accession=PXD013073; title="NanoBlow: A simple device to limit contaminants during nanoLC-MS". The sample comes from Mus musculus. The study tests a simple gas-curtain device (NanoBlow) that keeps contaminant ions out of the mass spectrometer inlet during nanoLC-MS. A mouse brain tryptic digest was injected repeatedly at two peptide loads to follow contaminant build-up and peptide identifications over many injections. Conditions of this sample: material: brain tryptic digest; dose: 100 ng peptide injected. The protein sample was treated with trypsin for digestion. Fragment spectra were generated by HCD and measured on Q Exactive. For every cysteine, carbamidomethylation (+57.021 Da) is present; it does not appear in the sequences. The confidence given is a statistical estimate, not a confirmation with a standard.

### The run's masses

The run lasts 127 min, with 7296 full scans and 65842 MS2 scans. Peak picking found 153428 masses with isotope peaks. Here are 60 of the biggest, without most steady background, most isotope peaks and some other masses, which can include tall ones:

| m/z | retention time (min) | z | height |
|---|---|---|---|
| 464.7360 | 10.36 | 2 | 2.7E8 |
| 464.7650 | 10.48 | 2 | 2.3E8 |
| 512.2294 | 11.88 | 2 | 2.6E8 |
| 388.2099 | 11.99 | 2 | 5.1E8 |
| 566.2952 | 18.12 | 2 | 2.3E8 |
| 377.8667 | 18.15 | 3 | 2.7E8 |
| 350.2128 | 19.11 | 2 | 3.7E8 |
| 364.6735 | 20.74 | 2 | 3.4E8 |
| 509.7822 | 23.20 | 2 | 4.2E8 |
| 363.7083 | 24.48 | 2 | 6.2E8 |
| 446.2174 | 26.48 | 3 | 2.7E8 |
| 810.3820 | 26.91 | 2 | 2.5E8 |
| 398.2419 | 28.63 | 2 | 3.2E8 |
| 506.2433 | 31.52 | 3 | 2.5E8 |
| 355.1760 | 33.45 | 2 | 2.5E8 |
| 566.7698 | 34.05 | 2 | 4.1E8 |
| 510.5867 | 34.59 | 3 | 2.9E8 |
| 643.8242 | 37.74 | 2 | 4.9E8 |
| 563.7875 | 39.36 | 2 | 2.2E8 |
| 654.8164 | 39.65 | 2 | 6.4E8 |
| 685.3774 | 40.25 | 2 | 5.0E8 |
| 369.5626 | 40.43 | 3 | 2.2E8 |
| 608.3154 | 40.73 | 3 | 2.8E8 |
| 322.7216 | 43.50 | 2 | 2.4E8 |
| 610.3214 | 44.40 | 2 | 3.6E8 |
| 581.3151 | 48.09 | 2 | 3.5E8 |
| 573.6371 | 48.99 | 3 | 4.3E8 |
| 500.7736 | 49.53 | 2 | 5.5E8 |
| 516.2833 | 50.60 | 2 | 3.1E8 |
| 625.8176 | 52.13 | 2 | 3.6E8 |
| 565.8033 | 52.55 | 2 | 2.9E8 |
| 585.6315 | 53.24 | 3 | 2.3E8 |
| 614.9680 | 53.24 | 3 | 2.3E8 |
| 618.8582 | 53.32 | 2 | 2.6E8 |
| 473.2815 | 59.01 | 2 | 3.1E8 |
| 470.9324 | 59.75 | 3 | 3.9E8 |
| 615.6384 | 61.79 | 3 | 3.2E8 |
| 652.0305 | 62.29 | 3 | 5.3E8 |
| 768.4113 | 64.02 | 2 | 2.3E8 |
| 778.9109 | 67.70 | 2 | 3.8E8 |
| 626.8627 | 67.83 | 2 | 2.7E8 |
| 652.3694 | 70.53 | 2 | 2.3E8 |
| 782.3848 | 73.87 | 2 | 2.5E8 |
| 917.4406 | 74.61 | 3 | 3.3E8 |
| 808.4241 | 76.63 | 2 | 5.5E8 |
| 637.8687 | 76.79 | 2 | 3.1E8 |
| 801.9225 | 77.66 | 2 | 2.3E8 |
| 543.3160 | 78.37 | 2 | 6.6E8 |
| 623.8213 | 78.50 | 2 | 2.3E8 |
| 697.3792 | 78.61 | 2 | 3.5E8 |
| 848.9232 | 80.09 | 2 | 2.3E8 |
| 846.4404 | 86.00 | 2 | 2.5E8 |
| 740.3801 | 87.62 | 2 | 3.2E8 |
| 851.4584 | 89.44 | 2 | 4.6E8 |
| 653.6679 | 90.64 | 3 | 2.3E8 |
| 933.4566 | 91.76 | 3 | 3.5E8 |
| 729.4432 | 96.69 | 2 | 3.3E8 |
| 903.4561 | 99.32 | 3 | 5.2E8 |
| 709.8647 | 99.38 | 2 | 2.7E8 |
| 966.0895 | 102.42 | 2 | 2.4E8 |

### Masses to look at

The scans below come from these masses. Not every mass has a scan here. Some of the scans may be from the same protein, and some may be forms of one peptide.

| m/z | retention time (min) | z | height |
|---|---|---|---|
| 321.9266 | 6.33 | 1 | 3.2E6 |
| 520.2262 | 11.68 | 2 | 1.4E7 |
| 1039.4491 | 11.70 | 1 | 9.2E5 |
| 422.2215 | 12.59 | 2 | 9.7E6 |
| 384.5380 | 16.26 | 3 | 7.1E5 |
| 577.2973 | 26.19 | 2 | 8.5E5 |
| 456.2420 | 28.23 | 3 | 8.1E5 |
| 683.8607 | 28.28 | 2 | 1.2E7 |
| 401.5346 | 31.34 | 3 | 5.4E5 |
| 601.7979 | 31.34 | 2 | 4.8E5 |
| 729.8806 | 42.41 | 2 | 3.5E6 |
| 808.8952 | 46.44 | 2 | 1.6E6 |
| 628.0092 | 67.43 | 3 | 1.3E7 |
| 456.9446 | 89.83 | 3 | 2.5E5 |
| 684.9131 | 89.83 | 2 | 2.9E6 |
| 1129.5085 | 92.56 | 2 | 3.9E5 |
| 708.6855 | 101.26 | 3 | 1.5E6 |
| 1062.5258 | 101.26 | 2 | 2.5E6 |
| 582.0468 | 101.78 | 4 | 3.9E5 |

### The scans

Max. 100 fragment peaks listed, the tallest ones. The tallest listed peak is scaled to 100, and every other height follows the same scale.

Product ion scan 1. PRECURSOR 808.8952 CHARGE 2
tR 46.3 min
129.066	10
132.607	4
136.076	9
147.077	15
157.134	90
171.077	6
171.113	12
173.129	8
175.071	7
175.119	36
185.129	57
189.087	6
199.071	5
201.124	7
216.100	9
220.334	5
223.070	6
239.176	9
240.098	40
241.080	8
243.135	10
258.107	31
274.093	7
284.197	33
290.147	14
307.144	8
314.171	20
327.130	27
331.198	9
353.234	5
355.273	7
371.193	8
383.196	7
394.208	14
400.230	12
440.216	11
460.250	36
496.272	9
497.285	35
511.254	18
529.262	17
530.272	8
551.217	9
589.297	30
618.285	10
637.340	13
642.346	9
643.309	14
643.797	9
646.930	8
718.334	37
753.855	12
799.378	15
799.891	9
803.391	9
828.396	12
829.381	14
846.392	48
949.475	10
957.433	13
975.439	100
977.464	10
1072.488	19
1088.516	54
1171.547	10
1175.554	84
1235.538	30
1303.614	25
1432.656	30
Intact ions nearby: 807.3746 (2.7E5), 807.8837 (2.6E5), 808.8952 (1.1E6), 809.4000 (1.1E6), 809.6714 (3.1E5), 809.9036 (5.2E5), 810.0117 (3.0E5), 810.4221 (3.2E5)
Shortlist:
  AIEQSIEQEEGLN(deam)R | 99%
Fragment assignments: 157.134 (a2) | 171.113 (int GL) | 173.129 (int SI-CO) | 175.119 (y1) | 185.129 (b2) | 201.124 (int SI) | 216.100 (int QS) | 240.098 (int EQ-H2O) | 243.135 (int IE) | 258.107 (int EQ) | 290.147 (y2) | 314.171 (b3) | 371.193 (int IEQ) | 460.250 (y4) | 511.254 (b5-H2O) | 529.262 (b5) | 589.297 (y5) | 642.346 (b6) | 643.309 (y11-H2O++) | 643.797 (y11-NH3++) | 718.334 (y6) | 799.891 (parent-H2O++) | 846.392 (y7) | 957.433 (y8-H2O) | 975.439 (y8) | 1088.516 (y9) | 1175.554 (y10) | 1303.614 (y11) | 1432.656 (y12)

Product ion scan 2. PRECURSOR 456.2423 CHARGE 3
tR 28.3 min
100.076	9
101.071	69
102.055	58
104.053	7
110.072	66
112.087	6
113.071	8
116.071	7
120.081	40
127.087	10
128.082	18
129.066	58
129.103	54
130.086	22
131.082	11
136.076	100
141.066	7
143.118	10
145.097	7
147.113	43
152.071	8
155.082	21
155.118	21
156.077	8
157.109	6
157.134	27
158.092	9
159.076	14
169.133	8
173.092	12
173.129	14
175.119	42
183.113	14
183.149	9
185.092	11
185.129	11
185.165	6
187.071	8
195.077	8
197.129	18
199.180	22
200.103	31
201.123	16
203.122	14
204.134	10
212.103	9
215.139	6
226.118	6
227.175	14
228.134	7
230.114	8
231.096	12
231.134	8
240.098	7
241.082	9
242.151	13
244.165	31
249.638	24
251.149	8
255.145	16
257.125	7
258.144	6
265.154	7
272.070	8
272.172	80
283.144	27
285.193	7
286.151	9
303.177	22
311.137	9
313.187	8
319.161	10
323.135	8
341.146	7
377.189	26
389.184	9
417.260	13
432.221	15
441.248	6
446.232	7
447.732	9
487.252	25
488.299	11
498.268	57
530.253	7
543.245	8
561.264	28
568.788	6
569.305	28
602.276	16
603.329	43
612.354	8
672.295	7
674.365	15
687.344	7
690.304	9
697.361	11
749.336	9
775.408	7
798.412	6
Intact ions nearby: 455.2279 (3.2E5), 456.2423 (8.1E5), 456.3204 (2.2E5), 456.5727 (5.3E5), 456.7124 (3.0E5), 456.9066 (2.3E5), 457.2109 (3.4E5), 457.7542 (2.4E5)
Shortlist:
  GAALQQTQAPEPR | 99%
Fragment assignments: 101.071 (a2) | 102.055 (imm. E) | 112.087 (imm. R-NH3) | 129.066 (b2) | 157.109 (y1-H2O) | 158.092 (y1-NH3) | 175.119 (y1) | 200.103 (b3) | 249.638 (y4++) | 255.145 (y2-NH3) | 272.172 (y2) | 285.193 (a4) | 313.187 (b4) | 441.248 (b5) | 498.268 (y4) | 569.305 (b6) | 697.361 (y6) | 798.412 (b8)

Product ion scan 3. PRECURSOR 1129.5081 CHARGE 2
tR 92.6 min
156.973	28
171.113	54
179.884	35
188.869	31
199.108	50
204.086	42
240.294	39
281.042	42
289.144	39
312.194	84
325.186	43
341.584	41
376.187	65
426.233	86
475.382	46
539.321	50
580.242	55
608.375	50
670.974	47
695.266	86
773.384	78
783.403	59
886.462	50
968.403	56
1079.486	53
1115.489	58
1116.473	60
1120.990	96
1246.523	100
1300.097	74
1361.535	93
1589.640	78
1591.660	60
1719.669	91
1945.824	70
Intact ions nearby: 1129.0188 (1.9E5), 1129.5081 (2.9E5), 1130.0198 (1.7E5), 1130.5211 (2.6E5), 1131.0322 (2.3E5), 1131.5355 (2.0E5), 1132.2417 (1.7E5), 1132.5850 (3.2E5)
Shortlist:
  TPLNLEDLDMFSSVDCSGEK isolated at M+1 | 99%
Fragment assignments: 171.113 (a2) | 199.108 (b2) | 312.194 (b3) | 325.186 (int PLN) | 426.233 (b4) | 539.321 (b5) | 580.242 (y5) | 695.266 (y6) | 783.403 (b7) | 968.403 (y9) | 1115.489 (y10) | 1246.523 (y11) | 1361.535 (y12) | 1589.640 (y14) | 1945.824 (y17)

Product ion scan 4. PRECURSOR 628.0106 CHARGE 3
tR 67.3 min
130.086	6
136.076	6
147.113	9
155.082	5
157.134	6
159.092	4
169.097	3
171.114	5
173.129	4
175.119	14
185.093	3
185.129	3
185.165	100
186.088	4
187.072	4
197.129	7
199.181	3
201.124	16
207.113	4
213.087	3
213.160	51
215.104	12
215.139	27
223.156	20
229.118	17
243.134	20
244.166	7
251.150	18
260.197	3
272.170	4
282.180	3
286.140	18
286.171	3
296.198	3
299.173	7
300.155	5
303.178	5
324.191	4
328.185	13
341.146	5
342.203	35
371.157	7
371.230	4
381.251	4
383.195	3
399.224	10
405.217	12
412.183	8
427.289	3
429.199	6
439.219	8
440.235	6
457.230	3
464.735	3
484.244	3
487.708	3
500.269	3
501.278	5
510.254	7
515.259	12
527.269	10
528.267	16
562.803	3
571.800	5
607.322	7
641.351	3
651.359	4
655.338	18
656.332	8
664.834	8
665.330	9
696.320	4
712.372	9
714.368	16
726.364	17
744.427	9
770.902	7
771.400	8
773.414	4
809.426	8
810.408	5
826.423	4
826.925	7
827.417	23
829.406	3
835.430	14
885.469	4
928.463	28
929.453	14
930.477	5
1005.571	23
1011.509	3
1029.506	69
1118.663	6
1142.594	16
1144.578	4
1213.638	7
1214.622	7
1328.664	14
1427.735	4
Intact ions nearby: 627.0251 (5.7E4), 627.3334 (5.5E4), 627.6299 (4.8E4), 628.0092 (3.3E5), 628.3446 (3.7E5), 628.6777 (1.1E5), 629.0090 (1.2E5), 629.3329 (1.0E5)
Shortlist:
  IVEIVDAITTTAQSHQR | 99%
Fragment assignments: 157.134 (int AI-CO) | 175.119 (y1) | 185.129 (int AI) | 185.165 (a2) | 187.072 (int DA) | 197.129 (int IT-H2O) | 201.124 (int VE-CO) | 213.160 (b2) | 215.104 (int VD) | 215.139 (int IT) | 229.118 (int VE) | 243.134 (int EI) | 286.140 (int VDA) | 300.155 (int DAI) | 303.178 (y2) | 324.191 (b3-H2O) | 328.185 (int IVD) | 342.203 (b3) | 399.224 (int IVDA) | 440.235 (y3) | 457.230 (int EIVD) | 464.735 (y8++) | 515.259 (y9++) | 527.269 (y4) | 562.803 (y10-H2O++) | 571.800 (y10++) | 607.322 (y11++) | 655.338 (y5) | 664.834 (y12++) | 665.330 (y12++ 13C) | 714.368 (y13++) | 726.364 (y6) | 770.902 (y14++) | 771.400 (y14++ 13C) | 826.423 (y15-H2O++) | 826.925 (y15-NH3++) | 827.417 (y7) | 835.430 (y15++) | 928.463 (y8) | 1011.509 (y9-H2O) | 1029.506 (y9) | 1142.594 (y10) | 1213.638 (y11) | 1328.664 (y12) | 1427.735 (y13)

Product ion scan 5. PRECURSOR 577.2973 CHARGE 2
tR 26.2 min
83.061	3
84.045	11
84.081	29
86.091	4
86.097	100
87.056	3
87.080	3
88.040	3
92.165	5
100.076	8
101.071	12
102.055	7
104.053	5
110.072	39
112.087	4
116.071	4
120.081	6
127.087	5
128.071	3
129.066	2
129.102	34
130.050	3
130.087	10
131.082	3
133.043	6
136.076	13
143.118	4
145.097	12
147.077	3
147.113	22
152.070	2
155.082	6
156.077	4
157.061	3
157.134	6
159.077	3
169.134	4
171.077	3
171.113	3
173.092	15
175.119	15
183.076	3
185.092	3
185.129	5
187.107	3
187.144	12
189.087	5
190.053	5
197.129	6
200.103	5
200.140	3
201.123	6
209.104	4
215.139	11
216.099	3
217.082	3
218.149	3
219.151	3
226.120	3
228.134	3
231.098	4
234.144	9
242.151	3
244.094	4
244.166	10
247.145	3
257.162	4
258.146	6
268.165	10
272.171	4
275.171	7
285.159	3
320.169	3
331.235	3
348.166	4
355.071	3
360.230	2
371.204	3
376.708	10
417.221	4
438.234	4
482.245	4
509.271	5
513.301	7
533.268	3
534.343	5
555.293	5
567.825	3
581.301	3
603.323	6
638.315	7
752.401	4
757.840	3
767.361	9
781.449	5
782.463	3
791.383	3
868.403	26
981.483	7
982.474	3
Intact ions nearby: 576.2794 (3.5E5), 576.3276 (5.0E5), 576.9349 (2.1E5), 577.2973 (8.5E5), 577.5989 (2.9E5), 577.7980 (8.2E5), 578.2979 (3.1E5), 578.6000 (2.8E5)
Shortlist:
  ATITEEAYQK | 99%
Fragment assignments: 84.045 (imm. E-H2O) | 84.081 (imm. K-NH3) | 86.097 (imm. L/I) | 101.071 (imm. Q) | 102.055 (imm. E) | 129.102 (y1-H2O) | 130.087 (y1-NH3) | 136.076 (imm. Y) | 145.097 (a2) | 147.113 (y1) | 155.082 (b2-H2O) | 173.092 (b2) | 257.162 (y2-H2O) | 258.146 (y2-NH3) | 268.165 (b3-H2O) | 275.171 (y2) | 438.234 (y3) | 482.245 (y8-H2O++) | 509.271 (y4) | 638.315 (y5) | 767.361 (y6) | 868.403 (y7) | 981.483 (y8)

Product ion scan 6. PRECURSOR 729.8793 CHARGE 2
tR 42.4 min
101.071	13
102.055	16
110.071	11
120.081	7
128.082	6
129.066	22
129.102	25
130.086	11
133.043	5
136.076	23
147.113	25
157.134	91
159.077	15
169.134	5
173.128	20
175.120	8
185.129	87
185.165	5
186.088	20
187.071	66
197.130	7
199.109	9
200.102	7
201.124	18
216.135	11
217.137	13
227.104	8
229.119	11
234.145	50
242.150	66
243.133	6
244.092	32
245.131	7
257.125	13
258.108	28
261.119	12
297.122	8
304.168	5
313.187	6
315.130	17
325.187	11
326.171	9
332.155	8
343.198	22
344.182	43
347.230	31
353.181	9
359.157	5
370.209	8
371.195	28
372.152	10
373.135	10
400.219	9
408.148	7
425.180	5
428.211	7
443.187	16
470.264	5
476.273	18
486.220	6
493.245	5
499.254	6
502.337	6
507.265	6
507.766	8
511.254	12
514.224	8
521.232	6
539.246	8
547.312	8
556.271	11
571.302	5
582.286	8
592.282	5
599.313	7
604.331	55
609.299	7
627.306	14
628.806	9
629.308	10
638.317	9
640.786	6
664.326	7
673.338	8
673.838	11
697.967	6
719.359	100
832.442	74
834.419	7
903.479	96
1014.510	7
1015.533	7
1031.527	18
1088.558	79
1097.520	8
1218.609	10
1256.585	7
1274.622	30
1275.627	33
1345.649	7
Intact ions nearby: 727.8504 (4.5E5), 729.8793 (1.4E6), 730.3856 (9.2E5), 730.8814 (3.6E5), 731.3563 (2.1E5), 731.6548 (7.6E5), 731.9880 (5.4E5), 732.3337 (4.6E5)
Shortlist:
  LAGEGQAIDGAELSK | 99%
Fragment assignments: 101.071 (imm. Q) | 102.055 (imm. E) | 129.066 (int AG) | 129.102 (y1-H2O) | 130.086 (y1-NH3) | 147.113 (y1) | 157.134 (a2) | 159.077 (int GE-CO) | 173.128 (int LS-CO) | 185.129 (b2) | 186.088 (int GQ) | 187.071 (int GE) | 200.102 (int QA) | 201.124 (int LS) | 216.135 (y2-H2O) | 229.119 (int ID) | 234.145 (y2) | 242.150 (b3) | 243.133 (int EL) | 244.092 (int GEG) | 257.125 (int GQA) | 258.108 (int AGE) | 297.122 (int EGQ-H2O) | 313.187 (int QAI) | 315.130 (int EGQ) | 343.198 (a4) | 347.230 (y3) | 353.181 (b4-H2O) | 370.209 (int GQAI) | 371.195 (b4) | 372.152 (int GEGQ) | 373.135 (int DGAE) | 400.219 (a5) | 428.211 (b5) | 476.273 (y4) | 507.265 (y10-H2O++) | 507.766 (y10-NH3++) | 539.246 (b6-NH3) | 547.312 (y5) | 556.271 (b6) | 599.313 (a7) | 604.331 (y6) | 609.299 (y12++) | 627.306 (b7) | 628.806 (y13-H2O++) | 629.308 (y13-NH3++) | 664.326 (y14-H2O++) | 673.338 (y14++) | 673.838 (y14++ 13C) | 719.359 (y7) | 832.442 (y8) | 903.479 (y9) | 1014.510 (y10-NH3) | 1031.527 (y10) | 1088.558 (y11) | 1274.622 (y13) | 1275.627 (y13 13C) | 1345.649 (y14)

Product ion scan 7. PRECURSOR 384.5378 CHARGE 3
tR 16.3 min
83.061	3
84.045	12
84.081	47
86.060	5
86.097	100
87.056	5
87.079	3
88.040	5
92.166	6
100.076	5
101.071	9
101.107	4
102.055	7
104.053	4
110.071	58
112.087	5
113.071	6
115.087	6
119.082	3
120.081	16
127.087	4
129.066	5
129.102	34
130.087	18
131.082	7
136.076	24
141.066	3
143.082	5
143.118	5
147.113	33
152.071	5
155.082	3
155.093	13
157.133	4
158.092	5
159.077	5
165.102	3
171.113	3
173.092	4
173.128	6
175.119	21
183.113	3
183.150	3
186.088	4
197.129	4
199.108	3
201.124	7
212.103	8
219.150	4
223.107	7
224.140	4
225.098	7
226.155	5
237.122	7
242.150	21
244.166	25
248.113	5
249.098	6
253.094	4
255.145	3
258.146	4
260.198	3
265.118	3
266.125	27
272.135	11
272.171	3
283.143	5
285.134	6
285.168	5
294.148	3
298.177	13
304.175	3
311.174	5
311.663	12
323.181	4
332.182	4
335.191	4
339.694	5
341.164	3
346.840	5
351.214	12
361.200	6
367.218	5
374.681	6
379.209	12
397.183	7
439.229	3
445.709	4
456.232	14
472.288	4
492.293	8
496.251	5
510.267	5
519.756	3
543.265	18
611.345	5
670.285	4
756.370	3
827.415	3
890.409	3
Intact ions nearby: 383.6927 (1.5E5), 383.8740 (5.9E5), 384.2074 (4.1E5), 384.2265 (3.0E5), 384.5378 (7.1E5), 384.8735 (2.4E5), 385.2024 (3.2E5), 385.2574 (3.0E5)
Shortlist:
  IPNANVSGSHR | 99%
Fragment assignments: 86.097 (imm. L/I) | 87.056 (imm. N) | 110.071 (imm. H) | 112.087 (imm. R-NH3) | 158.092 (y1-NH3) | 175.119 (y1) | 183.150 (a2) | 272.135 (y5++) | 283.143 (int PNA) | 346.840 (y10+++) | 397.183 (int PNAN) | 456.232 (y4) | 496.251 (int PNANV) | 510.267 (b5) | 519.756 (y10++) | 543.265 (y5) | 756.370 (y7) | 827.415 (y8)

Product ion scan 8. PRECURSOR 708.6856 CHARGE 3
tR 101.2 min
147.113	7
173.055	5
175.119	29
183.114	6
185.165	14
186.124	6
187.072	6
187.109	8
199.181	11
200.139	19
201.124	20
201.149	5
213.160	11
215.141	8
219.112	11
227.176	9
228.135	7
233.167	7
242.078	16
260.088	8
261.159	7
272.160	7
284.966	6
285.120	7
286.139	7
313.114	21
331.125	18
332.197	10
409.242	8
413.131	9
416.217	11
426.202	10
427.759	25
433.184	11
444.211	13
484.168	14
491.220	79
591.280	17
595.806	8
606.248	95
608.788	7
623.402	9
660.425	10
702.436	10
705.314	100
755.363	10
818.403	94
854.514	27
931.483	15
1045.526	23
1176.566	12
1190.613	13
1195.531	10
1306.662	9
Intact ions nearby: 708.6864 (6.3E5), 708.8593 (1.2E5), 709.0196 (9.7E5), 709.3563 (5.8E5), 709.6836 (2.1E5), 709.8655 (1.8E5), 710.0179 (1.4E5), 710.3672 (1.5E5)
Shortlist:
  GDSALFAVNGFNILVDGGSDR | 99%
Fragment assignments: 173.055 (b2) | 175.119 (y1) | 185.165 (int LV-CO) | 199.181 (int IL-CO) | 200.139 (int NI-CO) | 213.160 (int LV) | 219.112 (int FA) | 227.176 (int IL) | 228.135 (int NI) | 233.167 (int LF-CO) | 242.078 (b3-H2O) | 260.088 (b3) | 261.159 (int LF) | 272.160 (int SAL) | 313.114 (b4-H2O) | 331.125 (b4) | 332.197 (int ALF) | 416.217 (a5) | 426.202 (b5-H2O) | 433.184 (int NGFN) | 444.211 (b5) | 491.220 (y5) | 591.280 (b6) | 606.248 (y6) | 705.314 (y7) | 818.403 (y8) | 931.483 (y9) | 1045.526 (y10) | 1306.662 (b13)

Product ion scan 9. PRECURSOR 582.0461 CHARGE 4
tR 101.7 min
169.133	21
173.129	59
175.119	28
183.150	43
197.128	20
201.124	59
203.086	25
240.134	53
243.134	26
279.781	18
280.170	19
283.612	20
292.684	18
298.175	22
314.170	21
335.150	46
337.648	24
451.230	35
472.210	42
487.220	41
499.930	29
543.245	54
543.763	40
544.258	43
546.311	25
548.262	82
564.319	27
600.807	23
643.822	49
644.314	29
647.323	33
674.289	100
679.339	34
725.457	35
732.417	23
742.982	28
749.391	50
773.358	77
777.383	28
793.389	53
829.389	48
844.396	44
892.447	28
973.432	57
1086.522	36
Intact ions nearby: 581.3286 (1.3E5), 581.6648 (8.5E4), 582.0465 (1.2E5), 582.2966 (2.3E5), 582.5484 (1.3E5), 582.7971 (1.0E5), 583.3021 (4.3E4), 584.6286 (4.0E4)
Shortlist:
  EKPVCTNPLSILEAVMAHCR | 99%
Fragment assignments: 169.133 (int PV-CO) | 173.129 (int LS-CO) | 175.119 (y1) | 197.128 (int PV) | 201.124 (int LS) | 203.086 (int MA) | 240.134 (b2-H2O) | 243.134 (int LE) | 298.175 (int PLS) | 314.170 (int LEA) | 335.150 (y2) | 337.648 (y5++) | 472.210 (y3) | 487.220 (y8++) | 543.245 (y4) | 543.763 (y9++) | 643.822 (y11++) | 674.289 (y5) | 773.358 (y6) | 829.389 (b7) | 844.396 (y7) | 973.432 (y8) | 1086.522 (y9)

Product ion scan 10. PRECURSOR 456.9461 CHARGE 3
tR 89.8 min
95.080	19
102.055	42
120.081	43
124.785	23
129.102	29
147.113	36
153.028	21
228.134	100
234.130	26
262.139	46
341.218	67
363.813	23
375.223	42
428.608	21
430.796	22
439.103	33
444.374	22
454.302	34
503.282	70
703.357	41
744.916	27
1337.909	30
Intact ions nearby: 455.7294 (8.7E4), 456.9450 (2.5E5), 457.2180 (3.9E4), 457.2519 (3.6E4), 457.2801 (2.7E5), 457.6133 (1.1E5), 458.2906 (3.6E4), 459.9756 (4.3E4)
Shortlist:
  LNIIIVAEGAIDK | 99%
Fragment assignments: 102.055 (imm. E) | 129.102 (y1-H2O) | 147.113 (y1) | 228.134 (b2) | 262.139 (y2) | 341.218 (b3) | 375.223 (y3) | 454.302 (b4) | 503.282 (y5) | 703.357 (y7)

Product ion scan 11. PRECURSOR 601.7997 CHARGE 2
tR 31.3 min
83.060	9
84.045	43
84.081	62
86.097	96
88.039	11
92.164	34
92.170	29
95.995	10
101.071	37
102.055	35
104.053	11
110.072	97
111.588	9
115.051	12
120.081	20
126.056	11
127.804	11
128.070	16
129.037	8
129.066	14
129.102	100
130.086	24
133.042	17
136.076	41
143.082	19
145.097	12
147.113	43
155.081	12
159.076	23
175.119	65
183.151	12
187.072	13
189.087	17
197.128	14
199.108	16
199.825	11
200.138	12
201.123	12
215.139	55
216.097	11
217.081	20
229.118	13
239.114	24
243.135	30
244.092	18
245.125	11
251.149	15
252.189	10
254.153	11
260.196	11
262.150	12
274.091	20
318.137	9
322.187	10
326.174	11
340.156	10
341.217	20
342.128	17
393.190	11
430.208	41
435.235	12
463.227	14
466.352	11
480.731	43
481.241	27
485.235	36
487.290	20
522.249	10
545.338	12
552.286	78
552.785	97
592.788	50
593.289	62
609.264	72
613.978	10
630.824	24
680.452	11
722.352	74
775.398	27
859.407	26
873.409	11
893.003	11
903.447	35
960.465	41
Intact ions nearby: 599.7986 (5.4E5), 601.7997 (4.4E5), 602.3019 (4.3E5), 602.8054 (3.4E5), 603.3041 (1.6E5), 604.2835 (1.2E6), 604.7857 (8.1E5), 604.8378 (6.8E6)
Shortlist:
  ELTHLSEMSR | 99%
Fragment assignments: 84.045 (imm. E-H2O) | 86.097 (imm. L/I) | 102.055 (a1) | 104.053 (imm. M) | 110.072 (imm. H) | 175.119 (y1) | 215.139 (a2) | 243.135 (b2) | 245.125 (y2-NH3) | 262.150 (y2) | 326.174 (b3-H2O) | 393.190 (y3) | 430.208 (y7++) | 463.227 (b4-H2O) | 480.731 (y8++) | 481.241 (b4) | 592.788 (parent-H2O++) | 593.289 (parent-H2O++ 13C) | 609.264 (y5) | 722.352 (y6) | 859.407 (y7)

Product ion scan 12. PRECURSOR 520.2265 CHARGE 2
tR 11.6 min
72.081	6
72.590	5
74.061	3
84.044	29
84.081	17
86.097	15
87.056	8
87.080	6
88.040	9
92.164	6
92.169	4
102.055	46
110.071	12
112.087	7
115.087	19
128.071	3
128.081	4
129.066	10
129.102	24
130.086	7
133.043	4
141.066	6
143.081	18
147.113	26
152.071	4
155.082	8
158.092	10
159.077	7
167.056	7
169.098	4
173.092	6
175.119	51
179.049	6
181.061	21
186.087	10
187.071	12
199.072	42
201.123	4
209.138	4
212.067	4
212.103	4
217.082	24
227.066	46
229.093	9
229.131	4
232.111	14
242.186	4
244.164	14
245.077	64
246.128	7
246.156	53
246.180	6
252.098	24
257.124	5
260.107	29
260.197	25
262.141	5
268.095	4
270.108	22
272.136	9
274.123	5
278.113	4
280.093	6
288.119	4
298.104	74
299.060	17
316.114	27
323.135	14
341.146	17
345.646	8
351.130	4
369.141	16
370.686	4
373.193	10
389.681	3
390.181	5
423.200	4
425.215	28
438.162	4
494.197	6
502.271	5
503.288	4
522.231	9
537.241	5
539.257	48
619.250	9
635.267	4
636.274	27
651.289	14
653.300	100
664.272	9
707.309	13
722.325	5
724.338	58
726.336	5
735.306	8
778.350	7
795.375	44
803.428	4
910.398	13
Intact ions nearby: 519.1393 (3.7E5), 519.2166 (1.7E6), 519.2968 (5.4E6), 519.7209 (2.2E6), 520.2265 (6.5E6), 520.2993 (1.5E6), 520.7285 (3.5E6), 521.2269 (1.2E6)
Shortlist:
  EDAAEDYAR | 99%
Fragment assignments: 84.044 (imm. E-H2O) | 88.040 (imm. D) | 102.055 (a1) | 112.087 (imm. R-NH3) | 115.087 (int AA-CO) | 143.081 (int AA) | 158.092 (y1-NH3) | 159.077 (int DA-CO) | 175.119 (y1) | 187.071 (int DA) | 217.082 (a2) | 227.066 (b2-H2O) | 229.131 (y2-NH3) | 245.077 (b2) | 246.156 (y2) | 288.119 (a3) | 298.104 (b3-H2O) | 316.114 (b3) | 369.141 (b4-H2O) | 635.267 (y5-H2O) | 636.274 (y5-NH3) | 653.300 (y5) | 707.309 (y6-NH3) | 724.338 (y6) | 778.350 (y7-NH3) | 795.375 (y7) | 910.398 (y8)

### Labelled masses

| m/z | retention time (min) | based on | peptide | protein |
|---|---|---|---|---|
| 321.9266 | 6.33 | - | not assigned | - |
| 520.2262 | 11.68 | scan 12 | EDAAEDYAR | Pgls |
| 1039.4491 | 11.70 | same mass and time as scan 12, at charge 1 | EDAAEDYAR | Pgls |
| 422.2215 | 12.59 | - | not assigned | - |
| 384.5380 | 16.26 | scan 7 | IPNANVSGSHR | Kcnd2 |
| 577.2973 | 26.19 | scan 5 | ATITEEAYQK | Pde4d |
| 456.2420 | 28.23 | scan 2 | GAALQQTQAPEPR | Map1a |
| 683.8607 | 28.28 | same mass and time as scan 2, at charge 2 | GAALQQTQAPEPR | Map1a |
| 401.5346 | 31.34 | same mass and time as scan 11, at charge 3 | ELTHLSEMSR | Pde4d (or a close relative) |
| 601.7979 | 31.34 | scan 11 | ELTHLSEMSR | Pde4d (or a close relative) |
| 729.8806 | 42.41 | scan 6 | LAGEGQAIDGAELSK | Wdr37 |
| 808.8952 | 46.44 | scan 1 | AIEQSIEQEEGLN(deam)R | Stx1b |
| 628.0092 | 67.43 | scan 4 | IVEIVDAITTTAQSHQR | Pfkm |
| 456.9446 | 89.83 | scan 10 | LNIIIVAEGAIDK | Pfkm |
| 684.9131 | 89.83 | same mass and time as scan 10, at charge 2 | LNIIIVAEGAIDK | Pfkm |
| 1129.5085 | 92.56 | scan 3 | TPLNLEDLDMFSSVDCSGEK isolated at M+1 | Synrg |
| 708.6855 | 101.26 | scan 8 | GDSALFAVNGFNILVDGGSDR | Map1a |
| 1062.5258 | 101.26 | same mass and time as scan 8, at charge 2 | GDSALFAVNGFNILVDGGSDR | Map1a |
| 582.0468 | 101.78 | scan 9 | EKPVCTNPLSILEAVMAHCR | Cttnbp2 |

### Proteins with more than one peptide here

- Scans 2 and 8: 2 peptides of Microtubule-associated protein 1A (Map1a, Q9QYR6). These scans cover residues 48-68 and 1438-1450 of its 2776 residues.
- Scans 4 and 10: 2 peptides of ATP-dependent 6-phosphofructokinase, muscle type (Pfkm, P47857). These scans cover residues 185-201 and 257-269 of its 780 residues.
- Scans 5 and 11: 2 peptides of 3',5'-cyclic-AMP phosphodiesterase 4D (Pde4d, Q01063). These scans cover residues 205-214 and 254-263 of its 747 residues. 1 of the peptides could also come from a close relative.